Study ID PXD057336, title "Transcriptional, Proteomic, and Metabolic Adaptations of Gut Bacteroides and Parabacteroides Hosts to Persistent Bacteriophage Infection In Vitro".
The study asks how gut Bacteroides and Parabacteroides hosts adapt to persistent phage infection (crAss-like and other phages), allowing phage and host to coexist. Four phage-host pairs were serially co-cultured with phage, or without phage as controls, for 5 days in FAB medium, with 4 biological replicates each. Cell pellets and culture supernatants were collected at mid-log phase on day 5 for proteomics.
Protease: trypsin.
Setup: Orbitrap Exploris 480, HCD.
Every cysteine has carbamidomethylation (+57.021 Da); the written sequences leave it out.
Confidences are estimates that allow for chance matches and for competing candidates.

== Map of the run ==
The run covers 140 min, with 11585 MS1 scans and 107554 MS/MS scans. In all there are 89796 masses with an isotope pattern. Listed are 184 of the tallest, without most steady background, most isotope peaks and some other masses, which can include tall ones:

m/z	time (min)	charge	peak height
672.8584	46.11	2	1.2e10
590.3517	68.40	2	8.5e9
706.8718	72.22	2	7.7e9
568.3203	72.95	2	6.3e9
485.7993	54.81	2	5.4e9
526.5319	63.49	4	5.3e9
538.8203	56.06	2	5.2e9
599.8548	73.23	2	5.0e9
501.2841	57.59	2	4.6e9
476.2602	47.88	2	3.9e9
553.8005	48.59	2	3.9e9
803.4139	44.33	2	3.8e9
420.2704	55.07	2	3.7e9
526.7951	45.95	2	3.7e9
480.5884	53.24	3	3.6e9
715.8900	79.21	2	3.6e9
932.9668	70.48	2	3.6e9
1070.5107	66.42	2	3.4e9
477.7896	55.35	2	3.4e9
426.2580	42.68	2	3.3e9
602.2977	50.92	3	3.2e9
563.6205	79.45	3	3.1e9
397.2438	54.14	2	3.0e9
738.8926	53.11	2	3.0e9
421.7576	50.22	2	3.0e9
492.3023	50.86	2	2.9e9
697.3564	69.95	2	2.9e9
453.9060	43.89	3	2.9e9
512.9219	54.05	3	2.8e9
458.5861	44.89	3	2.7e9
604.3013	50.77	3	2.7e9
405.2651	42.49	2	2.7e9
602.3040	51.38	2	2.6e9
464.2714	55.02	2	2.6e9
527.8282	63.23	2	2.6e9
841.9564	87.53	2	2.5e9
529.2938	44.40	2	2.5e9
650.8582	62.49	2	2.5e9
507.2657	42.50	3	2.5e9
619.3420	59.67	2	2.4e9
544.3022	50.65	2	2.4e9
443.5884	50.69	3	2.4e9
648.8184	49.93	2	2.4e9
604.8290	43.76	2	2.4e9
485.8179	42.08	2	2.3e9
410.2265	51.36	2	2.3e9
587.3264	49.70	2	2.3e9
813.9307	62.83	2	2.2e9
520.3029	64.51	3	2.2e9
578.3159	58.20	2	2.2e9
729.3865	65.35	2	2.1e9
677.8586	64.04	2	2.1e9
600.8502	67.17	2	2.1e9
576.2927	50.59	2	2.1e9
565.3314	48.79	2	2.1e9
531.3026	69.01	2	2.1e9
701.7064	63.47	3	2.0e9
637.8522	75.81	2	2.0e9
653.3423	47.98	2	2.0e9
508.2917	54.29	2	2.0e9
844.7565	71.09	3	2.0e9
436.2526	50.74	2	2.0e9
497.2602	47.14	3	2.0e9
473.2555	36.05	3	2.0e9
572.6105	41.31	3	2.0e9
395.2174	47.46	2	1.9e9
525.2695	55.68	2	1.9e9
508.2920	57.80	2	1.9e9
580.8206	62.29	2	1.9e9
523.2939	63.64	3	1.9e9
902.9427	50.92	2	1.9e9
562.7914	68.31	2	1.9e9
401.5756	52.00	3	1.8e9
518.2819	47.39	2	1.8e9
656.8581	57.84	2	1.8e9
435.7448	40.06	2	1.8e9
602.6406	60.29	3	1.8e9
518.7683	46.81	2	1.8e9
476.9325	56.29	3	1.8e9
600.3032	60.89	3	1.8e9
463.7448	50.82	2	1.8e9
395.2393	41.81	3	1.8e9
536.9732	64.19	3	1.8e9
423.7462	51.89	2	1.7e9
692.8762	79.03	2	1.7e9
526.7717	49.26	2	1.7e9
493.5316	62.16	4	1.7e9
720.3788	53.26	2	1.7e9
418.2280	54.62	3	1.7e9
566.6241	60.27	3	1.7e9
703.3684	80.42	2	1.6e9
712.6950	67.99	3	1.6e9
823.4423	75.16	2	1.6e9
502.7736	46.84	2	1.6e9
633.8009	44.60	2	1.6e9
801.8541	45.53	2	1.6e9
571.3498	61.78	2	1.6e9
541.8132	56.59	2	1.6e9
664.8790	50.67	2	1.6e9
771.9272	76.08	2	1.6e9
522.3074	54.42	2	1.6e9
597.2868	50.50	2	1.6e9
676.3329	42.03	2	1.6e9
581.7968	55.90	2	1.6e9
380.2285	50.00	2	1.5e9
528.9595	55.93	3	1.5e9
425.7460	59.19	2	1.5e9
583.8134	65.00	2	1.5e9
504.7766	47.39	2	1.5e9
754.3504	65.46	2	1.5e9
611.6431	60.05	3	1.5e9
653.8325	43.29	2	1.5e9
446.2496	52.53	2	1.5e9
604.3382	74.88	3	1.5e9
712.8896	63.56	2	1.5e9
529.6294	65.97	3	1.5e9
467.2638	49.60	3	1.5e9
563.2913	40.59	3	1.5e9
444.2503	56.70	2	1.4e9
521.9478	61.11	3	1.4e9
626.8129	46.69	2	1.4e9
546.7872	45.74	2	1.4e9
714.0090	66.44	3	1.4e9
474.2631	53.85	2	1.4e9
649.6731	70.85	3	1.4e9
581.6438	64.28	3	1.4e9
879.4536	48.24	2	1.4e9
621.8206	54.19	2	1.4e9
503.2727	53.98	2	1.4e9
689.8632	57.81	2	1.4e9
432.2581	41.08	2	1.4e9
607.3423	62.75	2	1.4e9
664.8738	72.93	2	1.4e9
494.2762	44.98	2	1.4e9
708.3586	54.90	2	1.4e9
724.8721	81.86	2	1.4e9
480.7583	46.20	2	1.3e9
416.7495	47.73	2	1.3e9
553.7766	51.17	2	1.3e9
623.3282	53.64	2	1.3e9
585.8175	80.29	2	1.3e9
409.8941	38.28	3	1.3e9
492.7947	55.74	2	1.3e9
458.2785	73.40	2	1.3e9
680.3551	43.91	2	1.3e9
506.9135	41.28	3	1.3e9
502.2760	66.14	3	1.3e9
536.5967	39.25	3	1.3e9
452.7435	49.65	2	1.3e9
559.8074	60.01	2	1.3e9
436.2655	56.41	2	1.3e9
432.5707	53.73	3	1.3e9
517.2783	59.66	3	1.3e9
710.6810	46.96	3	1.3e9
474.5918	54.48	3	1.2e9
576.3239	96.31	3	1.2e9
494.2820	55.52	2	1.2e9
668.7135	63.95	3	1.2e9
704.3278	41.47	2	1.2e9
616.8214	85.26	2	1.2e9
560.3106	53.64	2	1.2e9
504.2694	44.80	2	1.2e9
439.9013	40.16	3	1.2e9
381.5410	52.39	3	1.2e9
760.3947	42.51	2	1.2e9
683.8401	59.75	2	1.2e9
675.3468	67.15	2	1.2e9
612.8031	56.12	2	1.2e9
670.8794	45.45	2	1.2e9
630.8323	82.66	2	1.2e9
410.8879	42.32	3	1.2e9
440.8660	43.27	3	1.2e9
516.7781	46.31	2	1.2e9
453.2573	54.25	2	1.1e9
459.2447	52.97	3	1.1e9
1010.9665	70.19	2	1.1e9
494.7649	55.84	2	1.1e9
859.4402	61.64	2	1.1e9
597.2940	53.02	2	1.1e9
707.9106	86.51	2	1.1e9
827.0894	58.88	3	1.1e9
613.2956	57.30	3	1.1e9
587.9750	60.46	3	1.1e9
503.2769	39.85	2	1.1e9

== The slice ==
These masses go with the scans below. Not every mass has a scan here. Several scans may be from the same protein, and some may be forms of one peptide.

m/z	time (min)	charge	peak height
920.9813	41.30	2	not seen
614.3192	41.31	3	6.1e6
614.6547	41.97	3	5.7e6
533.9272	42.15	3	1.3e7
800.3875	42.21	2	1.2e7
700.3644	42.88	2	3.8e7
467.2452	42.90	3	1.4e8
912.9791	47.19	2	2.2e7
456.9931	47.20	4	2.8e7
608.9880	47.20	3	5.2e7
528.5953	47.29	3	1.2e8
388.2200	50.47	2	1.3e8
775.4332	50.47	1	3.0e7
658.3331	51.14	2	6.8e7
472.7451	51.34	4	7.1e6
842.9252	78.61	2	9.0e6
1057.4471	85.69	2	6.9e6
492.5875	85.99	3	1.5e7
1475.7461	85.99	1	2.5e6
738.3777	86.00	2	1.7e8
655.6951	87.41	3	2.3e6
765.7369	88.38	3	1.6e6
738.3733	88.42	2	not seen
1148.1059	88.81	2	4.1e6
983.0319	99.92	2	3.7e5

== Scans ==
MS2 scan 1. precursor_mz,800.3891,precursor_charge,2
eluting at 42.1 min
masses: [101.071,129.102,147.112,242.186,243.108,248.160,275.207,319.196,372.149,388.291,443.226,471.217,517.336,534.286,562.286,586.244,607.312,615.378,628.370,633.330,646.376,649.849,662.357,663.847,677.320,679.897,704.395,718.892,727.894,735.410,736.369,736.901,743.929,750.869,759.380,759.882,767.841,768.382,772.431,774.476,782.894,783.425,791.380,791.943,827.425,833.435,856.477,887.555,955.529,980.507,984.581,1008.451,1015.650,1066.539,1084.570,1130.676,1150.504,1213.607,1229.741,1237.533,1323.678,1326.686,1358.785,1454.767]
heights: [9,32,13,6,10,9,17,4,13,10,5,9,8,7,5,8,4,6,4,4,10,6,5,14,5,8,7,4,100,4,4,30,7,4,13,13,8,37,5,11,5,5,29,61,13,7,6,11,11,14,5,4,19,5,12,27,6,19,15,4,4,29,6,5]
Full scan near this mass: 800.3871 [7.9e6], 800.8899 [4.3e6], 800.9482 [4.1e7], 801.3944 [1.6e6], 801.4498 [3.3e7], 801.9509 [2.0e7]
Peak labels: [(147.112, "y1 +K"), (248.160, "y2 +T"), (319.196, "y3 +A"), (534.286, "y5 +TN"), (704.395, "y7 +AV"), (833.435, "y8 +E"), (980.507, "y9 +F"), (1323.678, "y12 +TNK"), (662.357, "y12++"), (129.102, "y1-H2O"), (1150.504, "b10-NH3"), (768.382, "precursor-CH4SO++"), (791.380, "precursor-H2O++")]
Top hit: EM[+15.9949]TNKFEAVTNATK
ID confidence: highly likely
Other candidates: none
From: Acyl-CoA dehydrogenase (mmgC, A0A6N2VPT5, Bacteroides intestinalis)

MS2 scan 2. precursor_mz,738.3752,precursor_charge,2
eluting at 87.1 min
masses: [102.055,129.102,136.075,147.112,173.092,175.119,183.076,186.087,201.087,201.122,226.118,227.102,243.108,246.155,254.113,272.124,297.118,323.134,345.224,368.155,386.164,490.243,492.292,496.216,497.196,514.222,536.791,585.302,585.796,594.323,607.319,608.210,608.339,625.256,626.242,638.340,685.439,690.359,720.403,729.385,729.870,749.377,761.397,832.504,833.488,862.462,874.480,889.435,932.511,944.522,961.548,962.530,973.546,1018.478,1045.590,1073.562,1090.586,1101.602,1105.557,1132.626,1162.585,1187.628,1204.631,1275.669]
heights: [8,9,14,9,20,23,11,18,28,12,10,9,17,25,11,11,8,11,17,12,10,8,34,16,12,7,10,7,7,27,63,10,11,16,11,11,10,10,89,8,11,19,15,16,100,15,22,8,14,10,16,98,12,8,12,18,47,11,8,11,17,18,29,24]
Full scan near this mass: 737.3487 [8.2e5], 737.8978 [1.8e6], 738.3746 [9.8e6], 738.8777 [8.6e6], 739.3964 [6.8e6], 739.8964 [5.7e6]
Peak labels: [(175.119, "y1 +R"), (246.155, "y2 +A"), (345.224, "y3 +V"), (492.292, "y4 +F"), (607.319, "y5 +D"), (720.403, "y6 +L"), (833.488, "y7 +L"), (962.530, "y8 +E"), (1090.586, "y9 +Q"), (1204.631, "y10 +N"), (1275.669, "y11 +A"), (638.340, "y11++"), (201.087, "b2 +EA"), (272.124, "b3 +A"), (386.164, "b4 +N"), (514.222, "b5 +Q"), (944.522, "y8-H2O"), (1073.562, "y9-NH3"), (536.791, "y9-H2O++"), (183.076, "b2-H2O"), (254.113, "b3-H2O"), (368.155, "b4-H2O"), (496.216, "b5-H2O"), (497.196, "b5-NH3"), (625.256, "b6-H2O"), (626.242, "b6-NH3"), (102.055, "a1"), (173.092, "a2"), (729.870, "precursor-NH3++"), (186.087, "AN internal"), (243.108, "NQ internal")]
Top hit: EAANQELLDFVAR
ID confidence: almost certain
Other candidates: none
From: Acyl-CoA dehydrogenase (mmgC, A0A6N2VPT5, Bacteroides intestinalis)

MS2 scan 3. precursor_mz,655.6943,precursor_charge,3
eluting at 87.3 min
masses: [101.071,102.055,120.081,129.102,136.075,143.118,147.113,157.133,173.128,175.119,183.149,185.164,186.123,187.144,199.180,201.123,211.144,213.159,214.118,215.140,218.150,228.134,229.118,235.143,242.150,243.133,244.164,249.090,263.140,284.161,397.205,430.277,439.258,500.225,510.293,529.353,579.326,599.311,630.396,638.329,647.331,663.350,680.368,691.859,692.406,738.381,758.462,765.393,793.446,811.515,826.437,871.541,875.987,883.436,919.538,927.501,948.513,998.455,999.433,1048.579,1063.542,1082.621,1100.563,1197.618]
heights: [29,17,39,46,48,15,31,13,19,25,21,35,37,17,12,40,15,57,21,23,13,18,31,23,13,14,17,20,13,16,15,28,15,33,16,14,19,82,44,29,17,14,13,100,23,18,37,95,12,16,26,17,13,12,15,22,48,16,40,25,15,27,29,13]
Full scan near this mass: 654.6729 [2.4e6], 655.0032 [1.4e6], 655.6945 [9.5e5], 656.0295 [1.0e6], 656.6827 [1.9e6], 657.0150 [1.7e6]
Peak labels: [(175.119, "y1 +R"), (430.277, "y4 +AAI"), (529.353, "y5 +V"), (630.396, "y6 +T"), (758.462, "y7 +Q"), (871.541, "y8 +L"), (875.987, "y16++"), (215.140, "b2 +IT"), (1082.621, "y10-H2O"), (284.161, "b3-H2O"), (187.144, "a2"), (101.071, "Imm-Q"), (102.055, "Imm-E"), (136.075, "Imm-Y")]
Top hit: ITSIYEGTTQLQTVAAIR
ID confidence: highly likely
Other candidates: none
From: Acyl-CoA dehydrogenase (mmgC, A0A6N2VPT5, Bacteroides intestinalis)

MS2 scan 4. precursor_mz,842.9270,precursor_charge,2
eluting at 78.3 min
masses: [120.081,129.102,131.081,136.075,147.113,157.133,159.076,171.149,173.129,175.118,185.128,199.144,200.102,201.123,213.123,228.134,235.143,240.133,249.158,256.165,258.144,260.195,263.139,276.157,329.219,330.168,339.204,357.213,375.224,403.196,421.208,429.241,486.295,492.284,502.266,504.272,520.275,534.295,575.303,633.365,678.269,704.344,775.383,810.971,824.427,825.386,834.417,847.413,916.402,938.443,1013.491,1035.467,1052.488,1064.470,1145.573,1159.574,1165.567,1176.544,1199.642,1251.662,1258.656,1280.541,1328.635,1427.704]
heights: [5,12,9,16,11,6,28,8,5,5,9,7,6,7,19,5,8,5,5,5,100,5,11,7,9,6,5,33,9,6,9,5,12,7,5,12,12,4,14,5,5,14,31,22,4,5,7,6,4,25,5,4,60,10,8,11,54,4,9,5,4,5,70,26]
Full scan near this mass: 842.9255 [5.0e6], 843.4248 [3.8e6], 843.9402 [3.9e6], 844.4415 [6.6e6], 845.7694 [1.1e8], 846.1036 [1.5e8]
Peak labels: [(147.113, "y1 +K"), (276.157, "y2 +E"), (375.224, "y3 +V"), (575.303, "y5 +AE"), (704.344, "y6 +E"), (775.383, "y7 +A"), (938.443, "y8 +Y"), (1052.488, "y9 +N"), (1165.567, "y10 +L"), (1328.635, "y11 +Y"), (1427.704, "y12 +V"), (159.076, "b2 +SA"), (258.144, "b3 +V"), (357.213, "b4 +V"), (520.275, "b5 +Y"), (633.365, "b6 +L"), (129.102, "y1-H2O"), (1035.467, "y9-NH3"), (240.133, "b3-H2O"), (339.204, "b4-H2O"), (502.266, "b5-H2O"), (131.081, "a2"), (329.219, "a4"), (492.284, "a5"), (834.417, "precursor-NH3++"), (171.149, "VV-CO internal"), (199.144, "VV internal"), (228.134, "LN internal"), (235.143, "VY-CO internal"), (263.139, "VY internal"), (136.075, "Imm-Y")]
Top hit: SAVVYLNYAEAEVEK
ID confidence: almost certain
Other candidates: none
From: Acyl-CoA dehydrogenase (mmgC, A0A6N2VPT5, Bacteroides intestinalis)

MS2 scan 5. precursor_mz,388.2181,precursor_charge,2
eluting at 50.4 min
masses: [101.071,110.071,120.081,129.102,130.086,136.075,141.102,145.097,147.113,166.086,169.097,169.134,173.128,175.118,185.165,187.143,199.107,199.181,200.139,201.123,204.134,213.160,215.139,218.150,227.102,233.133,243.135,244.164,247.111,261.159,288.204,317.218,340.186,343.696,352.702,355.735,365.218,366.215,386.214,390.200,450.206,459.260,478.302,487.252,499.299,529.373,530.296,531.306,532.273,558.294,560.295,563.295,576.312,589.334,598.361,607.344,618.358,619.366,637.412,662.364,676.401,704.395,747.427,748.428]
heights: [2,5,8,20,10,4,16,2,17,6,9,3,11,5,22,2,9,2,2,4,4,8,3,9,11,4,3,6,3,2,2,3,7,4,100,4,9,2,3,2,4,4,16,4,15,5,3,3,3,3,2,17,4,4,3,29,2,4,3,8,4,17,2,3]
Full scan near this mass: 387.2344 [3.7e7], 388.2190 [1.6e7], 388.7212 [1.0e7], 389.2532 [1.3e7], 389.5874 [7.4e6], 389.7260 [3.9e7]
Peak labels: [(147.113, "y1 +K"), (218.150, "y2 +A"), (365.218, "y3 +F"), (478.302, "y4 +L"), (607.344, "y5 +E"), (704.395, "y6 +P"), (352.702, "y6++"), (169.097, "b2 +AP"), (558.294, "b5 +ELF"), (129.102, "y1-H2O"), (130.086, "y1-NH3"), (200.139, "y2-H2O"), (201.123, "y2-NH3"), (589.334, "y5-H2O"), (343.696, "y6-H2O++"), (141.102, "a2"), (530.296, "a5"), (199.107, "PE-CO internal"), (215.139, "EL-CO internal"), (227.102, "PE internal"), (243.135, "EL internal"), (261.159, "LF internal"), (340.186, "PEL internal"), (390.200, "ELF internal"), (487.252, "PELF internal"), (120.081, "Imm-F")]
Top hit: APELFAK
ID confidence: highly likely
Other candidates: none
From: Acyl-CoA dehydrogenase (mmgC, A0A6N2VPT5, Bacteroides intestinalis)

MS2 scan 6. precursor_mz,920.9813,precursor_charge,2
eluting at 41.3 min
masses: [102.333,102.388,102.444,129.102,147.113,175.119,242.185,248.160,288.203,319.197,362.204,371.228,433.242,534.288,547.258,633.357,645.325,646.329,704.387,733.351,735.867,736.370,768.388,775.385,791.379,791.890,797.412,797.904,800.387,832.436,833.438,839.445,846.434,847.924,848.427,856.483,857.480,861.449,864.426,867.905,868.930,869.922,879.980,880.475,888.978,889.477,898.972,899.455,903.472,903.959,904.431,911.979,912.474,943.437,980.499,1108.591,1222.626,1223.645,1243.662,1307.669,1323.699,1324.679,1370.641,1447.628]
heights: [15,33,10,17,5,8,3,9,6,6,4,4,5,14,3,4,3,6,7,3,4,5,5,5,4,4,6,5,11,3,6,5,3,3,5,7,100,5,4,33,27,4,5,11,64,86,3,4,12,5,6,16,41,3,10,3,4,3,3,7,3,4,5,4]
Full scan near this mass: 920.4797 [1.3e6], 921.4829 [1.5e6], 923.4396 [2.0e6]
Against scan 1, this peptide measures about 241.18 Da heavier. The peaks in common include scan 1's y1, y2, y3, y5, y7, y8, y9 and y12.
Peak labels: [(147.113, "y1 +K"), (248.160, "y2 +T"), (319.197, "y3 +A"), (433.242, "y4 +N"), (534.288, "y5 +T"), (633.357, "y6 +V"), (704.387, "y7 +A"), (833.438, "y8 +E"), (980.499, "y9 +F"), (1108.591, "y10 +K"), (1222.626, "y11 +N"), (1323.699, "y12 +T"), (735.867, "y13++ +M[+15.9949]"), (800.387, "y14++ +E"), (864.426, "y15++ +K"), (242.185, "b2 +LK"), (371.228, "b3 +E"), (733.351, "b6 +M[+15.9949]TN"), (861.449, "b7 +K"), (1307.669, "b11"), (797.412, "b14++ +TNA"), (847.924, "b15++ +T"), (129.102, "y1-H2O"), (768.388, "y14-CH4SO++"), (791.379, "y14-H2O++"), (832.436, "y15-CH4SO++"), (1243.662, "b11-CH4SO"), (645.325, "b11-H2O++"), (888.978, "precursor-CH4SO++"), (911.979, "precursor-H2O++"), (912.474, "precursor-NH3++"), (736.370, "y13++ isotope"), (848.427, "b15++ isotope"), (889.477, "precursor-CH4SO++ isotope")]
Top hit: LKEM[+15.9949]TNKFEAVTNATK
ID confidence: almost certain
Other candidates: none
From: Acyl-CoA dehydrogenase (mmgC, A0A6N2VPT5, Bacteroides intestinalis)

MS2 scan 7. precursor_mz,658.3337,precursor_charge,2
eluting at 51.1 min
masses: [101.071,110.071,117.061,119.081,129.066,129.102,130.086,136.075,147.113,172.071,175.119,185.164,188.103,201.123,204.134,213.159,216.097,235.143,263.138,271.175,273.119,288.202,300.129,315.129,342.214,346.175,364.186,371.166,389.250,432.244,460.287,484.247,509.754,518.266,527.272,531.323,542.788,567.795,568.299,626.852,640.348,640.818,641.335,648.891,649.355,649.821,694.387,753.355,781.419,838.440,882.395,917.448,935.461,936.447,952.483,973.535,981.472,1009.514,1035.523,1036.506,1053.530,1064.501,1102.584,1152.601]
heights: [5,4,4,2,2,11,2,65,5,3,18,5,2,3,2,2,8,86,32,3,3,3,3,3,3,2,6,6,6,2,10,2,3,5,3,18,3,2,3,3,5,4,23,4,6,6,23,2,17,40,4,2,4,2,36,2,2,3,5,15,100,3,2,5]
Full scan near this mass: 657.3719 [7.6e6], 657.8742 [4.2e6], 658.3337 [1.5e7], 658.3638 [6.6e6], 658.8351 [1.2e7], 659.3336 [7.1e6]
Peak labels: [(175.119, "y1 +R"), (288.202, "y2 +L"), (389.250, "y3 +T"), (460.287, "y4 +A"), (531.323, "y5 +A"), (694.387, "y6 +Y"), (781.419, "y7 +S"), (838.440, "y8 +G"), (952.483, "y9 +N"), (1053.530, "y10 +T"), (527.272, "y10++"), (1152.601, "y11 +V"), (263.138, "b2 +YV"), (364.186, "b3 +T"), (271.175, "y2-NH3"), (935.461, "y9-NH3"), (1035.523, "y10-H2O"), (1036.506, "y10-NH3"), (518.266, "y10-H2O++"), (567.795, "y11-H2O++"), (346.175, "b3-H2O"), (235.143, "a2"), (649.821, "precursor-NH3++"), (172.071, "NG internal"), (188.103, "TN-CO internal"), (201.123, "VT internal"), (216.097, "TN internal"), (273.119, "TNG internal"), (136.075, "Imm-Y"), (568.299, "y11-H2O++ isotope")]
Top hit: YVTNGSYAATLR
ID confidence: almost certain
Other candidates: none
From: Acyl-CoA dehydrogenase (mmgC, A0A6N2VPT5, Bacteroides intestinalis)

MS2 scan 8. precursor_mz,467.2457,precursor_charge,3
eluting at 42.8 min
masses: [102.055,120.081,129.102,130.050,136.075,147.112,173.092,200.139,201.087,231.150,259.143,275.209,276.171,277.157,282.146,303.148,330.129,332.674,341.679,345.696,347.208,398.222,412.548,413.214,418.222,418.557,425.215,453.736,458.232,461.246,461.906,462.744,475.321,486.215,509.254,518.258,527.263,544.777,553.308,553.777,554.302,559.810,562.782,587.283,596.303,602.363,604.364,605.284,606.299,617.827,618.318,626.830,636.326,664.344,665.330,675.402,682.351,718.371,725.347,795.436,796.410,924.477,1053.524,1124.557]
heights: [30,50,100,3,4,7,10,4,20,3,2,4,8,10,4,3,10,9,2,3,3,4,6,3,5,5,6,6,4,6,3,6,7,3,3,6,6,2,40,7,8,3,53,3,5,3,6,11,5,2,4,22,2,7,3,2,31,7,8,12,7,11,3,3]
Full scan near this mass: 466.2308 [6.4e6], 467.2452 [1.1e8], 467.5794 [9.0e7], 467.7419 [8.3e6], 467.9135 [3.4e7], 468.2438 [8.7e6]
Peak labels: [(147.112, "y1 +K"), (553.308, "y4 +SYR"), (277.157, "y4++"), (682.351, "y5 +E"), (341.679, "y5++"), (795.436, "y6 +L"), (398.222, "y6++"), (924.477, "y7 +E"), (462.744, "y7++"), (1053.524, "y8 +E"), (527.263, "y8++"), (1124.557, "y9 +A"), (562.782, "y9++"), (626.830, "y10++ +K"), (418.222, "y10+++"), (276.171, "b2 +FK"), (347.208, "b3 +A"), (303.148, "b5++ +EE"), (718.371, "b6 +L"), (129.102, "y1-H2O"), (664.344, "y5-H2O"), (665.330, "y5-NH3"), (332.674, "y5-H2O++"), (453.736, "y7-H2O++"), (518.258, "y8-H2O++"), (553.777, "y9-H2O++"), (617.827, "y10-H2O++"), (259.143, "b2-NH3"), (587.283, "b5-H2O"), (461.246, "precursor-H2O+++"), (173.092, "AE-CO internal"), (200.139, "KA internal"), (201.087, "AE internal"), (330.129, "AEE internal"), (102.055, "Imm-E"), (120.081, "Imm-F"), (136.075, "Imm-Y"), (418.557, "y10+++ isotope")]
Top hit: FKAEELESYRK
ID confidence: almost certain
Other candidates: none
From: Acyl-CoA dehydrogenase (mmgC, A0A6N2VPT5, Bacteroides intestinalis)

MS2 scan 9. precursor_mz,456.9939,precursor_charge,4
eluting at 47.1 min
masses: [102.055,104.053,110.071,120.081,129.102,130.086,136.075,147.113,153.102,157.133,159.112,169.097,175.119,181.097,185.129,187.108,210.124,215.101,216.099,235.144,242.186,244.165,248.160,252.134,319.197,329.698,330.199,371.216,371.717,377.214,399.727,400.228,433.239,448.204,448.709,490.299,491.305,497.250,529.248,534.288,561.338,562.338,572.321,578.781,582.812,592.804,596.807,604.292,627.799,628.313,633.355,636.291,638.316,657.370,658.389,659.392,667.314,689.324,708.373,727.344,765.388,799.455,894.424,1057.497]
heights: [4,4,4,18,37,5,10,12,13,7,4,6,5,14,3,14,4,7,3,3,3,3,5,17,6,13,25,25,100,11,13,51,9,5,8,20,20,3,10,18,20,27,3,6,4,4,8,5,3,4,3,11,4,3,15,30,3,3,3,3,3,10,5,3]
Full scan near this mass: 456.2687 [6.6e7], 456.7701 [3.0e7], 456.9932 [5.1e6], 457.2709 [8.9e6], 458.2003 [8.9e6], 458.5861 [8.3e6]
Compared with scan 6, this peptide measures about 16.00 Da lighter. Shared peaks include scan 6's b2, y1, y2, y3, y4, y5 and y6.
Peak labels: [(147.113, "y1 +K"), (248.160, "y2 +T"), (319.197, "y3 +A"), (433.239, "y4 +N"), (534.288, "y5 +T"), (633.355, "y6 +V"), (242.186, "b2 +LK"), (596.807, "b10++"), (129.102, "y1-H2O"), (130.086, "y1-NH3"), (102.055, "Imm-E"), (104.053, "Imm-M"), (120.081, "Imm-F")]
Top hit: LKEMTNKFEAVTNATK
ID confidence: highly likely
Other candidates: none
From: Acyl-CoA dehydrogenase (mmgC, A0A6N2VPT5, Bacteroides intestinalis)

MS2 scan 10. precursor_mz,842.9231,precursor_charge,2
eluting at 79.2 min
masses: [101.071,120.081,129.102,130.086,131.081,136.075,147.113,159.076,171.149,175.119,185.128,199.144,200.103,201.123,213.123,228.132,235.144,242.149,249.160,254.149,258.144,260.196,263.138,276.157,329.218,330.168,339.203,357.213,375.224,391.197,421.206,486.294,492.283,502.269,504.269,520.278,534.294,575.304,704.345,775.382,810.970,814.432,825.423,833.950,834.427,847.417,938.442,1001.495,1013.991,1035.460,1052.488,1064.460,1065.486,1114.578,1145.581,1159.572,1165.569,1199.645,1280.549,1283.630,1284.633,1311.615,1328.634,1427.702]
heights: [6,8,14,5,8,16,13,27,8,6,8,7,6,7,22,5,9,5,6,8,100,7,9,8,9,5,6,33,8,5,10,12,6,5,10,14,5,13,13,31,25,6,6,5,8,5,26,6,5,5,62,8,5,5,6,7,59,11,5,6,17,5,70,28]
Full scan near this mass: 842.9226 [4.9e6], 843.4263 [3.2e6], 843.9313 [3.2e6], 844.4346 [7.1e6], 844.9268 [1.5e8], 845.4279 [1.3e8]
Same precursor as scan 4. The peaks in common include scan 4's y5, y6, y7, y8, y9, y10, y11 and y12.
Peak labels: [(147.113, "y1 +K"), (276.157, "y2 +E"), (375.224, "y3 +V"), (504.269, "y4 +E"), (575.304, "y5 +A"), (704.345, "y6 +E"), (775.382, "y7 +A"), (938.442, "y8 +Y"), (1052.488, "y9 +N"), (1165.569, "y10 +L"), (1328.634, "y11 +Y"), (1427.702, "y12 +V"), (159.076, "b2 +SA"), (258.144, "b3 +V"), (357.213, "b4 +V"), (520.278, "b5 +Y"), (129.102, "y1-H2O"), (130.086, "y1-NH3"), (1035.460, "y9-NH3"), (1311.615, "y11-NH3"), (339.203, "b4-H2O"), (502.269, "b5-H2O"), (131.081, "a2"), (329.218, "a4"), (492.283, "a5"), (171.149, "VV-CO internal"), (199.144, "VV internal"), (228.132, "LN internal"), (235.144, "VY-CO internal"), (263.138, "VY internal"), (391.197, "YLN internal"), (136.075, "Imm-Y")]
Top hit: SAVVYLNYAEAEVEK
ID confidence: almost certain
Other candidates: none
From: Acyl-CoA dehydrogenase (mmgC, A0A6N2VPT5, Bacteroides intestinalis)

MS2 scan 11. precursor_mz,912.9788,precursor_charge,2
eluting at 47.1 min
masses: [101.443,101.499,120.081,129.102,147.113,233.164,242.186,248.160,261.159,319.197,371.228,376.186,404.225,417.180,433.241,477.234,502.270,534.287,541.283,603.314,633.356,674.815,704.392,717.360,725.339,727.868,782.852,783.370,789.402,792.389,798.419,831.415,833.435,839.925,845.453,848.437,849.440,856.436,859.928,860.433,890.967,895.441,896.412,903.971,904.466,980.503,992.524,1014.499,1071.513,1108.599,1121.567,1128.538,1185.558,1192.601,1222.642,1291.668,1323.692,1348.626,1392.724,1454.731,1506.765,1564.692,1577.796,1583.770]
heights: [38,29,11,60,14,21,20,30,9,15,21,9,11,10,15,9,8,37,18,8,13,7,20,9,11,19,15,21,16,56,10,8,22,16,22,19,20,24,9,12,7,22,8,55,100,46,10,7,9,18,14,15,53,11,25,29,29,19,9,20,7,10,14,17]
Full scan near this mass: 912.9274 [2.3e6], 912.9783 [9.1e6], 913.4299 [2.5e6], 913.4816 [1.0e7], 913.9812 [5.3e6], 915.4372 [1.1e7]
The same neutral mass as scan 9, at another charge and at about the same time. Shared peaks include scan 9's b2, y1, y2, y3, y4, y5 and y6.
Peak labels: [(147.113, "y1 +K"), (248.160, "y2 +T"), (319.197, "y3 +A"), (433.241, "y4 +N"), (534.287, "y5 +T"), (633.356, "y6 +V"), (704.392, "y7 +A"), (833.435, "y8 +E"), (980.503, "y9 +F"), (1108.599, "y10 +K"), (1222.642, "y11 +N"), (1323.692, "y12 +T"), (1454.731, "y13 +M"), (727.868, "y13++"), (1583.770, "y14 +E"), (792.389, "y14++"), (856.436, "y15++ +K"), (242.186, "b2 +LK"), (371.228, "b3 +E"), (502.270, "b4 +M"), (603.314, "b5 +T"), (717.360, "b6 +N"), (845.453, "b7 +K"), (992.524, "b8 +F"), (1121.567, "b9 +E"), (1192.601, "b10 +A"), (1291.668, "b11 +V"), (1392.724, "b12 +T"), (1506.765, "b13 +N"), (1577.796, "b14 +A"), (789.402, "b14++"), (839.925, "b15++ +T"), (129.102, "y1-H2O"), (831.415, "b15-NH3++"), (903.971, "precursor-H2O++"), (904.466, "precursor-NH3++"), (120.081, "Imm-F")]
Top hit: LKEMTNKFEAVTNATK
ID confidence: almost certain
Other candidates: none
From: Acyl-CoA dehydrogenase (mmgC, A0A6N2VPT5, Bacteroides intestinalis)
Another precursor seems to contribute: FIDTYGGGSESAVHTQR, 2+, precursor 912.93. Ions: b2 261.159, b3 376.186, y3 404.225, b4 477.234, y4 541.283, y7 798.419, y9 1014.499, y10 1071.513, y11 1128.538, y12 1185.558, y13 1348.626, y15 1564.692

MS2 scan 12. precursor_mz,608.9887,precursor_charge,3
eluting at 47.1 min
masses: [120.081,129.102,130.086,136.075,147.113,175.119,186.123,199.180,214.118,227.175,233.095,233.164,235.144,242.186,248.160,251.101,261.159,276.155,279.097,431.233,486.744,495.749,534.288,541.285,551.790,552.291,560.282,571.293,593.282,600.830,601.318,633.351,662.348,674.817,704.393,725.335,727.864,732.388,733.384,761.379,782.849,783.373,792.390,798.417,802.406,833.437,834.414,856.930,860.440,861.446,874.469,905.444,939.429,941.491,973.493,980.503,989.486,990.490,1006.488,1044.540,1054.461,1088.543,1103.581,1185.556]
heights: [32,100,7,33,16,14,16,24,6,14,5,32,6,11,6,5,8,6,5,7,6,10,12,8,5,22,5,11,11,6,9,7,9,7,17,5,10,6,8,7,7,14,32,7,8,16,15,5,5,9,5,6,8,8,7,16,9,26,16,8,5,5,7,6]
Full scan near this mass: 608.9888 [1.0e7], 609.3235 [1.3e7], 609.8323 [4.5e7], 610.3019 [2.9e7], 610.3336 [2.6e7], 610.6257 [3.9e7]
The same neutral mass as scan 11, at another charge and at about the same time. Recurring here: scan 11's y2, y5, y6, y7, y8, y9, y13++ and y14++.
Peak labels: [(147.113, "y1 +K"), (248.160, "y2 +T"), (534.288, "y5 +TNA"), (633.351, "y6 +V"), (704.393, "y7 +A"), (833.437, "y8 +E"), (980.503, "y9 +F"), (662.348, "y12++ +TNK"), (727.864, "y13++ +M"), (792.390, "y14++ +E"), (571.293, "y15+++ +K"), (242.186, "b2 +LK"), (129.102, "y1-H2O"), (130.086, "y1-NH3"), (120.081, "Imm-F")]
Top hit: LKEMTNKFEAVTNATK
ID confidence: almost certain
Other candidates: none
From: Acyl-CoA dehydrogenase (mmgC, A0A6N2VPT5, Bacteroides intestinalis)

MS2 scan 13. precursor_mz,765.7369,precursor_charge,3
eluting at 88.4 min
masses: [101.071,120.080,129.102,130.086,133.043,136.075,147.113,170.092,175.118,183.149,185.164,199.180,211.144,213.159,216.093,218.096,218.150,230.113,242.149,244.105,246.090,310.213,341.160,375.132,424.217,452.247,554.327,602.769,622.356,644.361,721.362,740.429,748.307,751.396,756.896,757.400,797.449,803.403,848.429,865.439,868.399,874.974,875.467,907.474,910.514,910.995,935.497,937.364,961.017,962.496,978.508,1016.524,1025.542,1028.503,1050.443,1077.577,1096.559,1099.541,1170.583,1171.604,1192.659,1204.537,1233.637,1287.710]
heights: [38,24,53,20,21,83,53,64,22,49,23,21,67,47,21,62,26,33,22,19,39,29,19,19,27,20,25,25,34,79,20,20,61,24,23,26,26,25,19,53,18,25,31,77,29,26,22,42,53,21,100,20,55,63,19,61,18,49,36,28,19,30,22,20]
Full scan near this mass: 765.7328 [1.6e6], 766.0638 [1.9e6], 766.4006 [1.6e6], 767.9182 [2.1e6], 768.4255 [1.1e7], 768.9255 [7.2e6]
Peak labels: [(147.113, "y1 +K"), (218.150, "y2 +A"), (452.247, "y4 +AY"), (622.356, "y6 +GL"), (751.396, "y7 +E"), (865.439, "y8 +N"), (1028.503, "y9 +Y"), (1099.541, "y10 +A"), (1170.583, "y11 +A"), (554.327, "b6"), (740.429, "b8 +SV"), (797.449, "b9 +G"), (129.102, "y1-H2O"), (130.086, "y1-NH3"), (424.217, "y8-H2O++"), (242.149, "GIA internal"), (101.071, "Imm-Q"), (136.075, "Imm-Y")]
Top hit: LGIAAQSVGLSQAAYNEGLAYAK
ID confidence: almost certain
Other candidates: none
From: Acyl-CoA dehydrogenase (mmgC, A0A6N2VPT5, Bacteroides intestinalis)

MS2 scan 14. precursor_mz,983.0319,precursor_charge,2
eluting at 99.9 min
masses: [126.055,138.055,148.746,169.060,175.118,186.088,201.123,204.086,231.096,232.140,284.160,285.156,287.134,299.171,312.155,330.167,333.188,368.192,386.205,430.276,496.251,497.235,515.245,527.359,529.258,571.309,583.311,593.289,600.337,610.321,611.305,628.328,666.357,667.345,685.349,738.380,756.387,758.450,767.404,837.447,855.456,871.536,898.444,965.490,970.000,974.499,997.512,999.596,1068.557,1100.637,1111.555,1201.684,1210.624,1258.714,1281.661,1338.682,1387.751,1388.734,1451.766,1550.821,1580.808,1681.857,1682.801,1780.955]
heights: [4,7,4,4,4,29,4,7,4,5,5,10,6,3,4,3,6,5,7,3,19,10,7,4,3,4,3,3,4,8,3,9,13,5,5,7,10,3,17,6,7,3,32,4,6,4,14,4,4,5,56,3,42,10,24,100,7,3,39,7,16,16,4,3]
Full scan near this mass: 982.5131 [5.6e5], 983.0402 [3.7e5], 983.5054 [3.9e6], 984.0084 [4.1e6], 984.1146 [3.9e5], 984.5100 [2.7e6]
The same neutral mass as scan 3, in a different charge state, but 13 min later. Shared peaks include that scan's y1, y4, y7 and y8.
Peak labels: [(175.118, "y1 +R"), (430.276, "y4 +AAI"), (758.450, "y7 +QTV"), (871.536, "y8 +L"), (999.596, "y9 +Q"), (1100.637, "y10 +T"), (1201.684, "y11 +T"), (1258.714, "y12 +G"), (1387.751, "y13 +E"), (1550.821, "y14 +Y"), (767.404, "y14-NH3++"), (284.160, "b3-H2O")]
Top hit: ITSIYEGTTQLQTVAAIR
ID confidence: highly likely
Other candidates: none
From: Acyl-CoA dehydrogenase (mmgC, A0A6N2VPT5, Bacteroides intestinalis)
Another precursor seems to contribute: GQVTELGAVNVMTGIYTGR, 2+, precursor 983.51. Ions: b2 186.088, y2 232.140, b3 285.156, y3 333.188, b4 386.205, y4 496.251, b5 515.245, b6 628.328, y6 666.357, b7 685.349, b8 756.387, b9 855.456, y8 898.444, y9 997.512, y10 1111.555, y11 1210.624, y12 1281.661, y13 1338.682, y14 1451.766, y15 1580.808, y16 1681.857

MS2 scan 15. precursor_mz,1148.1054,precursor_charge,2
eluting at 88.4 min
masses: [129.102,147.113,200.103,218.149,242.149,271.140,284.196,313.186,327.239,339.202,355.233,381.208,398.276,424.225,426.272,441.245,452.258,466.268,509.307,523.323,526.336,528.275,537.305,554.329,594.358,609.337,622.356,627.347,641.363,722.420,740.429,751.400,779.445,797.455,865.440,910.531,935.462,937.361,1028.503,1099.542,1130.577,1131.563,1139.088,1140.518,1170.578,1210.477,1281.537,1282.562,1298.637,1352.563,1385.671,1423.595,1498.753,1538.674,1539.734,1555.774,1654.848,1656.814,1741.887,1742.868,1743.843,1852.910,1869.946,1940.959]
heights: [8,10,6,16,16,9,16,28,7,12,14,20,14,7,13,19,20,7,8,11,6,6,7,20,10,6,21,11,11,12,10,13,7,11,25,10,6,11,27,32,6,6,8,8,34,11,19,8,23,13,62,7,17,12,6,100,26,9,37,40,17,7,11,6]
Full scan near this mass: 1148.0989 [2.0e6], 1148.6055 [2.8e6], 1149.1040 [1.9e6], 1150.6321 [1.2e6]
The same neutral mass as scan 13, at another charge and at about the same time. The peaks in common include scan 13's y1, y2, y6, y7, y8, y9, y10 and y11.
Peak labels: [(147.113, "y1 +K"), (218.149, "y2 +A"), (381.208, "y3 +Y"), (622.356, "y6 +GLA"), (751.400, "y7 +E"), (865.440, "y8 +N"), (1028.503, "y9 +Y"), (1099.542, "y10 +A"), (1170.578, "y11 +A"), (1298.637, "y12 +Q"), (1385.671, "y13 +S"), (1498.753, "y14 +L"), (1555.774, "y15 +G"), (1654.848, "y16 +V"), (1741.887, "y17 +S"), (1869.946, "y18 +Q"), (935.462, "y18++"), (1940.959, "y19 +A"), (284.196, "b3 +LGI"), (355.233, "b4 +A"), (426.272, "b5 +A"), (554.329, "b6 +Q"), (641.363, "b7 +S"), (740.429, "b8 +V"), (797.455, "b9 +G"), (910.531, "b10 +L"), (129.102, "y1-H2O"), (1852.910, "y18-NH3"), (537.305, "b6-NH3"), (722.420, "b8-H2O"), (779.445, "b9-H2O"), (1656.814, "b17-NH3"), (327.239, "a4"), (398.276, "a5"), (526.336, "a6"), (1139.088, "precursor-H2O++"), (200.103, "AQ internal"), (242.149, "GIA internal"), (271.140, "AAQ internal"), (313.186, "GIAA internal")]
Top hit: LGIAAQSVGLSQAAYNEGLAYAK
ID confidence: almost certain
Other candidates: none
From: Acyl-CoA dehydrogenase (mmgC, A0A6N2VPT5, Bacteroides intestinalis)

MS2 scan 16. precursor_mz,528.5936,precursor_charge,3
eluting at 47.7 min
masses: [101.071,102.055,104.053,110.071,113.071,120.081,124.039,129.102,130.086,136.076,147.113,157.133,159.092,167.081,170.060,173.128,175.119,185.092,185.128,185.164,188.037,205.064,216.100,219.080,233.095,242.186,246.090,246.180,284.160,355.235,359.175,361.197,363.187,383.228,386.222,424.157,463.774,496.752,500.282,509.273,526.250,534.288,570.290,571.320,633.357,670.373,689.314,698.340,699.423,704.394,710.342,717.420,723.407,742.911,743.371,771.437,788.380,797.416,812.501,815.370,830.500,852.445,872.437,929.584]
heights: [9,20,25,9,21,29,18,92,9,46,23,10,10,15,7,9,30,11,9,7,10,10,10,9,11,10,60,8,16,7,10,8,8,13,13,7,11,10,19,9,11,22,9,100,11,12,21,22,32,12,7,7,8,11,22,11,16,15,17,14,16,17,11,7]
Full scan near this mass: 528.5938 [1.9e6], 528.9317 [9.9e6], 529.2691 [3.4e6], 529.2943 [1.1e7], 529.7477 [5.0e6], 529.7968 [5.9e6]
Compared with scan 1, the neutral mass is about 16.00 Da lighter. Shared peaks include that scan's y1, y5 and y7.
Peak labels: [(147.113, "y1 +K"), (534.288, "y5"), (633.357, "y6 +V"), (704.394, "y7 +A"), (129.102, "y1-H2O"), (130.086, "y1-NH3"), (710.342, "b13-H2O++"), (102.055, "a1"), (233.095, "a2"), (104.053, "Imm-M"), (120.081, "Imm-F")]
Top hit: EMTNKFEAVTNATK
ID confidence: highly likely
Other candidates: none
From: Acyl-CoA dehydrogenase (mmgC, A0A6N2VPT5, Bacteroides intestinalis)
Another precursor seems to contribute: KPTDGAAGVVYYTDK, 3+, precursor 528.93. Ions: y3 363.187, y4 526.250, b6 570.290, y5 689.314, y6 788.380, b9 797.416

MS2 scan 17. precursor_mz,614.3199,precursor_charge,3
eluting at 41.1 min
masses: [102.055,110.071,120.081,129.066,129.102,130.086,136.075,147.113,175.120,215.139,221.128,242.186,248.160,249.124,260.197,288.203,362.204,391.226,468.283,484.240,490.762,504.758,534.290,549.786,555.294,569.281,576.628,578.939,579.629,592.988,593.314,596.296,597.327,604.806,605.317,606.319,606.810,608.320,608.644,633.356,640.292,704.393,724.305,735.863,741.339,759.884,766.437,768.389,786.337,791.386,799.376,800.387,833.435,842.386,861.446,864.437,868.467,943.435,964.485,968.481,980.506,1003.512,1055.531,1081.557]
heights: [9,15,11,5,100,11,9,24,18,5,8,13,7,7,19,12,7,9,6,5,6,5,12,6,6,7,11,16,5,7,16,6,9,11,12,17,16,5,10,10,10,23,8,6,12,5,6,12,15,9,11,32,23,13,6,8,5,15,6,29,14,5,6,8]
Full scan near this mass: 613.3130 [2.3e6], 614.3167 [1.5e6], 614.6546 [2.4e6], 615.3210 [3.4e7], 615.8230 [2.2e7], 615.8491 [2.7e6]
Same neutral mass as scan 6, at another charge and at about the same time. Recurring here: scan 6's y5, y6, y7, y8, y9, y13++, y14++ and y15++.
Peak labels: [(147.113, "y1 +K"), (248.160, "y2 +T"), (534.290, "y5 +TNA"), (633.356, "y6 +V"), (704.393, "y7 +A"), (833.435, "y8 +E"), (980.506, "y9 +F"), (490.762, "y9++"), (735.863, "y13++"), (800.387, "y14++ +E"), (864.437, "y15++ +K"), (576.628, "y15+++"), (242.186, "b2 +LK"), (861.446, "b7"), (504.758, "b8++ +F"), (569.281, "b9++ +E"), (604.806, "b10++ +A"), (129.102, "y1-H2O"), (130.086, "y1-NH3"), (768.389, "y14-CH4SO++"), (791.386, "y14-H2O++"), (596.296, "b10-NH3++"), (592.988, "precursor-CH4SO+++"), (608.320, "precursor-H2O+++"), (608.644, "precursor-NH3+++"), (102.055, "Imm-E"), (120.081, "Imm-F")]
Top hit: LKEM[+15.9949]TNKFEAVTNATK
ID confidence: almost certain
Other candidates: none
From: Acyl-CoA dehydrogenase (mmgC, A0A6N2VPT5, Bacteroides intestinalis)
Another precursor seems to contribute: DNNKGQELTTTYDTGGK, 3+, precursor 614.62. Ions: y4 362.204, y6 640.292, y7 741.339, b7 786.337, y8 842.386, y9 943.435

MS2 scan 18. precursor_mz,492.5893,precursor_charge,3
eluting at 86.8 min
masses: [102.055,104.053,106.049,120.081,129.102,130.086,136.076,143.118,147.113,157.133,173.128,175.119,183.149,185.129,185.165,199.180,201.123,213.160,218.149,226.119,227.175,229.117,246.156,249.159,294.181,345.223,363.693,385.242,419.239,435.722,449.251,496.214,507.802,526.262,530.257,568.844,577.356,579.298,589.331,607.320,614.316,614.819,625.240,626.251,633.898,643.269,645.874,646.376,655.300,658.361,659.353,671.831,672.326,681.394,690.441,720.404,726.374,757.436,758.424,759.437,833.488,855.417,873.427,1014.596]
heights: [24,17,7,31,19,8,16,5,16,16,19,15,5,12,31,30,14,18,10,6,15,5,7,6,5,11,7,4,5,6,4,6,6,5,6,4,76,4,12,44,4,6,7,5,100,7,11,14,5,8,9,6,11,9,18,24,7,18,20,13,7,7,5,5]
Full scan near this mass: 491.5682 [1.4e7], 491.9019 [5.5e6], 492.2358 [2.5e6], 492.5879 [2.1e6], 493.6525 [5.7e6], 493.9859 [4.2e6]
The same neutral mass as scan 2, at another charge and at about the same time. The peaks in common include scan 2's y1, y2, y3, y5, y6 and y7.
Peak labels: [(175.119, "y1 +R"), (246.156, "y2 +A"), (345.223, "y3 +V"), (607.320, "y5 +DF"), (720.404, "y6 +L"), (833.488, "y7 +L"), (643.269, "b6"), (496.214, "b5-H2O"), (102.055, "a1"), (120.081, "Imm-F")]
Top hit: EAANQELLDFVAR
ID confidence: almost certain
Other candidates: none
From: Acyl-CoA dehydrogenase (mmgC, A0A6N2VPT5, Bacteroides intestinalis)

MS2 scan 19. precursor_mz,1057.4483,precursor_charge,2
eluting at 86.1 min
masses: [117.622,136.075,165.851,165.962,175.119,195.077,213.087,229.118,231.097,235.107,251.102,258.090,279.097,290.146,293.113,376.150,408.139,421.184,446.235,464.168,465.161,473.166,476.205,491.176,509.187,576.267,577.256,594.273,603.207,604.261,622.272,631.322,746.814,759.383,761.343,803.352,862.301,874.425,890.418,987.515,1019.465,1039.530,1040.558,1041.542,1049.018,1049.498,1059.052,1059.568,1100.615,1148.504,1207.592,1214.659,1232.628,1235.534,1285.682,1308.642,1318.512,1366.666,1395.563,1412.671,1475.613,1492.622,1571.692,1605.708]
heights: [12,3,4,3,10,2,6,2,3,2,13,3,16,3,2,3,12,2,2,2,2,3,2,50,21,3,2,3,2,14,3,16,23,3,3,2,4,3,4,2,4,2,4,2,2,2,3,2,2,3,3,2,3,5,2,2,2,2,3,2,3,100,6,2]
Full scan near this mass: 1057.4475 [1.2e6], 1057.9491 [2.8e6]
Peak labels: [(175.119, "y1 +R"), (290.146, "y2 +D"), (421.184, "y3 +M"), (631.322, "y5 +PL"), (759.383, "y6 +Q"), (890.418, "y7 +M"), (1019.465, "y8 +E"), (1148.504, "y9 +E"), (1235.534, "y10 +S"), (1395.563, "y11 +C"), (1492.622, "y12 +P"), (746.814, "y12++"), (1605.708, "y13 +I"), (803.352, "y13++"), (279.097, "b2 +DY"), (408.139, "b3 +E"), (509.187, "b4 +T"), (622.272, "b5 +I"), (1475.613, "y12-NH3"), (491.176, "b4-H2O"), (604.261, "b5-H2O"), (251.102, "a2"), (594.273, "a5"), (213.087, "ET-H2O internal"), (231.097, "ET internal"), (258.090, "PC internal"), (293.113, "YE internal"), (603.207, "PCSEE internal"), (136.075, "Imm-Y")]
Top hit: DYETIPCSEEMQPLMDR
ID confidence: almost certain
Other candidates: none
From: Acyl-CoA dehydrogenase (mmgC, A0A6N2VPT5, Bacteroides intestinalis)

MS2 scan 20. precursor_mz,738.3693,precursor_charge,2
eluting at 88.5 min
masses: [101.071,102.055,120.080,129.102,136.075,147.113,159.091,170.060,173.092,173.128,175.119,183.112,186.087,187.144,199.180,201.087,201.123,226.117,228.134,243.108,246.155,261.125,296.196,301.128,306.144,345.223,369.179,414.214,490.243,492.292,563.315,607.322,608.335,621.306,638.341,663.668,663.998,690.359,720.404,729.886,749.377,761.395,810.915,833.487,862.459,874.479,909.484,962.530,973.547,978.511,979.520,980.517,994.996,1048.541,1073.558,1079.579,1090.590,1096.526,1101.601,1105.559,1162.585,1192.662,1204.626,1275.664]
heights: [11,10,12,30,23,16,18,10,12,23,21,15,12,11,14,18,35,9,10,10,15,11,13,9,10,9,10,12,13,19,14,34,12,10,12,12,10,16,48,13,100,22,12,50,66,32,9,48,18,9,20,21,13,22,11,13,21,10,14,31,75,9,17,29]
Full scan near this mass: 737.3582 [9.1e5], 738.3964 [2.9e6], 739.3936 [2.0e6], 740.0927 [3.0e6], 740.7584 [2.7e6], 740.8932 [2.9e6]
The same precursor as scan 2. The peaks in common include scan 2's y5, y6, y7, y8, y9, y10, y11 and y11++.
Peak labels: [(175.119, "y1 +R"), (246.155, "y2 +A"), (345.223, "y3 +V"), (492.292, "y4 +F"), (607.322, "y5 +D"), (720.404, "y6 +L"), (833.487, "y7 +L"), (962.530, "y8 +E"), (1090.590, "y9 +Q"), (1204.626, "y10 +N"), (1275.664, "y11 +A"), (638.341, "y11++"), (201.087, "b2 +EA"), (1073.558, "y9-NH3"), (102.055, "a1"), (173.092, "a2"), (101.071, "Imm-Q"), (120.080, "Imm-F")]
Top hit: EAANQELLDFVAR
ID confidence: highly likely
Other candidates: none
From: Acyl-CoA dehydrogenase (mmgC, A0A6N2VPT5, Bacteroides intestinalis)
Another precursor seems to contribute: VTIGGWIGESTTVR, 2+, precursor 738.39. Ions: b2 201.123, y5 563.315, y7 749.377, y8 862.459, y9 1048.541, y10 1105.559, y11 1162.585

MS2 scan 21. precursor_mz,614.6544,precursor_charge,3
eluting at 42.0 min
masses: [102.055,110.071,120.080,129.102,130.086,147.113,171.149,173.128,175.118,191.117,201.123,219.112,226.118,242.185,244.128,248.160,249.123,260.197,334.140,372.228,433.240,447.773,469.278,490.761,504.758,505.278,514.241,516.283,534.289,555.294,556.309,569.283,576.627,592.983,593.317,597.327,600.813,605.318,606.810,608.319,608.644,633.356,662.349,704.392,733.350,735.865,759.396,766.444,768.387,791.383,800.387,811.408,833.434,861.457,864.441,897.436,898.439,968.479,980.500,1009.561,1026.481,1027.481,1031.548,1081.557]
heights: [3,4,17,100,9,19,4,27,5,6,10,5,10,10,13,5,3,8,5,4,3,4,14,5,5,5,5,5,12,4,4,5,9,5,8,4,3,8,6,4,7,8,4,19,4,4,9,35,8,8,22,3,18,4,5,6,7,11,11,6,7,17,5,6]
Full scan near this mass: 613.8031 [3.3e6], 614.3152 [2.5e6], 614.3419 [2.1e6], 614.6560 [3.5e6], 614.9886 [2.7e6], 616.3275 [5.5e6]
Peak labels: [(147.113, "y1 +K"), (248.160, "y2 +T"), (433.240, "y4 +NA"), (534.289, "y5 +T"), (633.356, "y6 +V"), (704.392, "y7 +A"), (833.434, "y8 +E"), (980.500, "y9 +F"), (662.349, "y12++ +TNK"), (735.865, "y13++ +M[+15.9949]"), (800.387, "y14++ +E"), (864.441, "y15++ +K"), (576.627, "y15+++"), (242.185, "b2 +LK"), (733.350, "b6"), (861.457, "b7 +K"), (504.758, "b8++ +F"), (569.283, "b9++ +E"), (129.102, "y1-H2O"), (130.086, "y1-NH3"), (768.387, "y14-CH4SO++"), (791.383, "y14-H2O++"), (592.983, "precursor-CH4SO+++"), (608.319, "precursor-H2O+++"), (608.644, "precursor-NH3+++"), (102.055, "Imm-E"), (120.080, "Imm-F"), (593.317, "precursor-CH4SO+++ isotope")]
Top hit: LKEM[+15.9949]TNKFEAVTNATK selected as M+1
ID confidence: almost certain
Other candidates: none
From: Acyl-CoA dehydrogenase (mmgC, A0A6N2VPT5, Bacteroides intestinalis)

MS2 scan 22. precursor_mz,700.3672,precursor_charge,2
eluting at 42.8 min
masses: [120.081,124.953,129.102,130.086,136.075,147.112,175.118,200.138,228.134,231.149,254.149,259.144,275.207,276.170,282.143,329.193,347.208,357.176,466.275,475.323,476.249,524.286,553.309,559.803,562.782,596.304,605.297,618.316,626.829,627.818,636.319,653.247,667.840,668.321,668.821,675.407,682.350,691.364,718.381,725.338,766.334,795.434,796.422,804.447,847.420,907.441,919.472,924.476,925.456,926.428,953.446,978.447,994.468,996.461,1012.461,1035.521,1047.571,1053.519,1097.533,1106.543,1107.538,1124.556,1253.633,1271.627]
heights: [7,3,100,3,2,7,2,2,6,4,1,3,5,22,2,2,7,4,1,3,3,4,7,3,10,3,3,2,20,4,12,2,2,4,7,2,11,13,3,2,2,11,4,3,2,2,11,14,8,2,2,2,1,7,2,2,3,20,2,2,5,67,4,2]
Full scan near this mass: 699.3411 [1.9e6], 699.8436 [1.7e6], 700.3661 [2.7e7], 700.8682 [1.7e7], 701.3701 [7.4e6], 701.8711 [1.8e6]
The same neutral mass as scan 8, at another charge and at about the same time. Recurring here: scan 8's y4, y5, y6, y7, y8, y9, y9++ and y10++.
Peak labels: [(147.112, "y1 +K"), (466.275, "y3 +YR"), (553.309, "y4 +S"), (682.350, "y5 +E"), (795.434, "y6 +L"), (924.476, "y7 +E"), (1053.519, "y8 +E"), (1124.556, "y9 +A"), (562.782, "y9++"), (626.829, "y10++ +K"), (276.170, "b2 +FK"), (347.208, "b3 +A"), (476.249, "b4 +E"), (605.297, "b5 +E"), (718.381, "b6 +L"), (847.420, "b7 +E"), (129.102, "y1-H2O"), (130.086, "y1-NH3"), (1106.543, "y9-H2O"), (1107.538, "y9-NH3"), (259.144, "b2-NH3"), (329.193, "b3-H2O"), (691.364, "precursor-H2O++"), (200.138, "KA internal"), (120.081, "Imm-F"), (136.075, "Imm-Y")]
Top hit: FKAEELESYRK
ID confidence: almost certain
Other candidates: none
From: Acyl-CoA dehydrogenase (mmgC, A0A6N2VPT5, Bacteroides intestinalis)

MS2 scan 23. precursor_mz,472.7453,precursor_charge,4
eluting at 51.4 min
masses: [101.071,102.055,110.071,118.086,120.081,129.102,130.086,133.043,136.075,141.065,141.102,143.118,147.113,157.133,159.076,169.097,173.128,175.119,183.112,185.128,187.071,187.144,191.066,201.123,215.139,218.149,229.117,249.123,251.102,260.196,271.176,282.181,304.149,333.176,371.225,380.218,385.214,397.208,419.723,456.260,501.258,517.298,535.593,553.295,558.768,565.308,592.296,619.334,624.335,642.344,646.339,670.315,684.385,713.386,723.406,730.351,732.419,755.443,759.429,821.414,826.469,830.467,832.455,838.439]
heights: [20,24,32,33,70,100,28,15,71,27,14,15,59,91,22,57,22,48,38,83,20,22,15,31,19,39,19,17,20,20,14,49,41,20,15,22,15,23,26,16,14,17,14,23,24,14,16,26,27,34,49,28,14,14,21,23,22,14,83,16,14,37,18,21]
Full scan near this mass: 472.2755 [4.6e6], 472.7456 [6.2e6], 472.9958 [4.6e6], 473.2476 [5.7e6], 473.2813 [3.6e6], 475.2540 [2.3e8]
Peak labels: [(147.113, "y1 +K"), (218.149, "y2 +A"), (333.176, "y3 +N[+0.9840]"), (624.335, "y5 +YK"), (723.406, "y6 +V"), (535.593, "y14+++"), (592.296, "y16+++ +GI"), (565.308, "b6"), (129.102, "y1-H2O"), (130.086, "y1-NH3"), (201.123, "y2-NH3"), (143.118, "a2"), (102.055, "Imm-E"), (110.071, "Imm-H"), (133.043, "Imm-C(cam)"), (136.075, "Imm-Y")]
Top hit: LGIHGSPTCELVYKN[+0.9840]AK
ID confidence: almost certain
Other candidates: none
From: Acyl-CoA dehydrogenase (mmgC, A0A6N2VPT5, Bacteroides intestinalis)

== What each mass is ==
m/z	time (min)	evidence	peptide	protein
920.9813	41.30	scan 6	LKEM[+15.9949]TNKFEAVTNATK	mmgC
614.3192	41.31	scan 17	LKEM[+15.9949]TNKFEAVTNATK	mmgC
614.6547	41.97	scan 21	LKEM[+15.9949]TNKFEAVTNATK selected as M+1	mmgC
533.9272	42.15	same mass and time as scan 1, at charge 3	EM[+15.9949]TNKFEAVTNATK	mmgC
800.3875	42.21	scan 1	EM[+15.9949]TNKFEAVTNATK	mmgC
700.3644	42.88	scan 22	FKAEELESYRK	mmgC
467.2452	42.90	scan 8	FKAEELESYRK	mmgC
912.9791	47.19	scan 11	LKEMTNKFEAVTNATK	mmgC
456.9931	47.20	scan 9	LKEMTNKFEAVTNATK	mmgC
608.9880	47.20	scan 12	LKEMTNKFEAVTNATK	mmgC
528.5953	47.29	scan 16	EMTNKFEAVTNATK	mmgC
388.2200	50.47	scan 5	APELFAK	mmgC
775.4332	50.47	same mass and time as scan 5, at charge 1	APELFAK	mmgC
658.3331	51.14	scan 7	YVTNGSYAATLR	mmgC
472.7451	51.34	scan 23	LGIHGSPTCELVYKN[+0.9840]AK	mmgC
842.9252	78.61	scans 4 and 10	SAVVYLNYAEAEVEK	mmgC
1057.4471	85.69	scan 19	DYETIPCSEEMQPLMDR	mmgC
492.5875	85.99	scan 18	EAANQELLDFVAR	mmgC
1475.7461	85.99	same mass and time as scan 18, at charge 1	EAANQELLDFVAR	mmgC
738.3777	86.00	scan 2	EAANQELLDFVAR	mmgC
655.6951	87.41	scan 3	ITSIYEGTTQLQTVAAIR	mmgC
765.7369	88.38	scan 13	LGIAAQSVGLSQAAYNEGLAYAK	mmgC
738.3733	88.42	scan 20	EAANQELLDFVAR	mmgC
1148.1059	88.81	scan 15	LGIAAQSVGLSQAAYNEGLAYAK	mmgC
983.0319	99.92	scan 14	ITSIYEGTTQLQTVAAIR	mmgC

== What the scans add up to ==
- Scans 1, 2, 3, 4, 5, 6, 7, 8, 9, 10, 11, 12, 13, 14, 15, 16, 17, 18, 19, 20, 21, 22 and 23: 11 peptides of Acyl-CoA dehydrogenase (mmgC, A0A6N2VPT5, Bacteroides intestinalis). These scans cover residues 254-270, 294-316, 432-507, 529-550 and 558-568 of its 568 residues.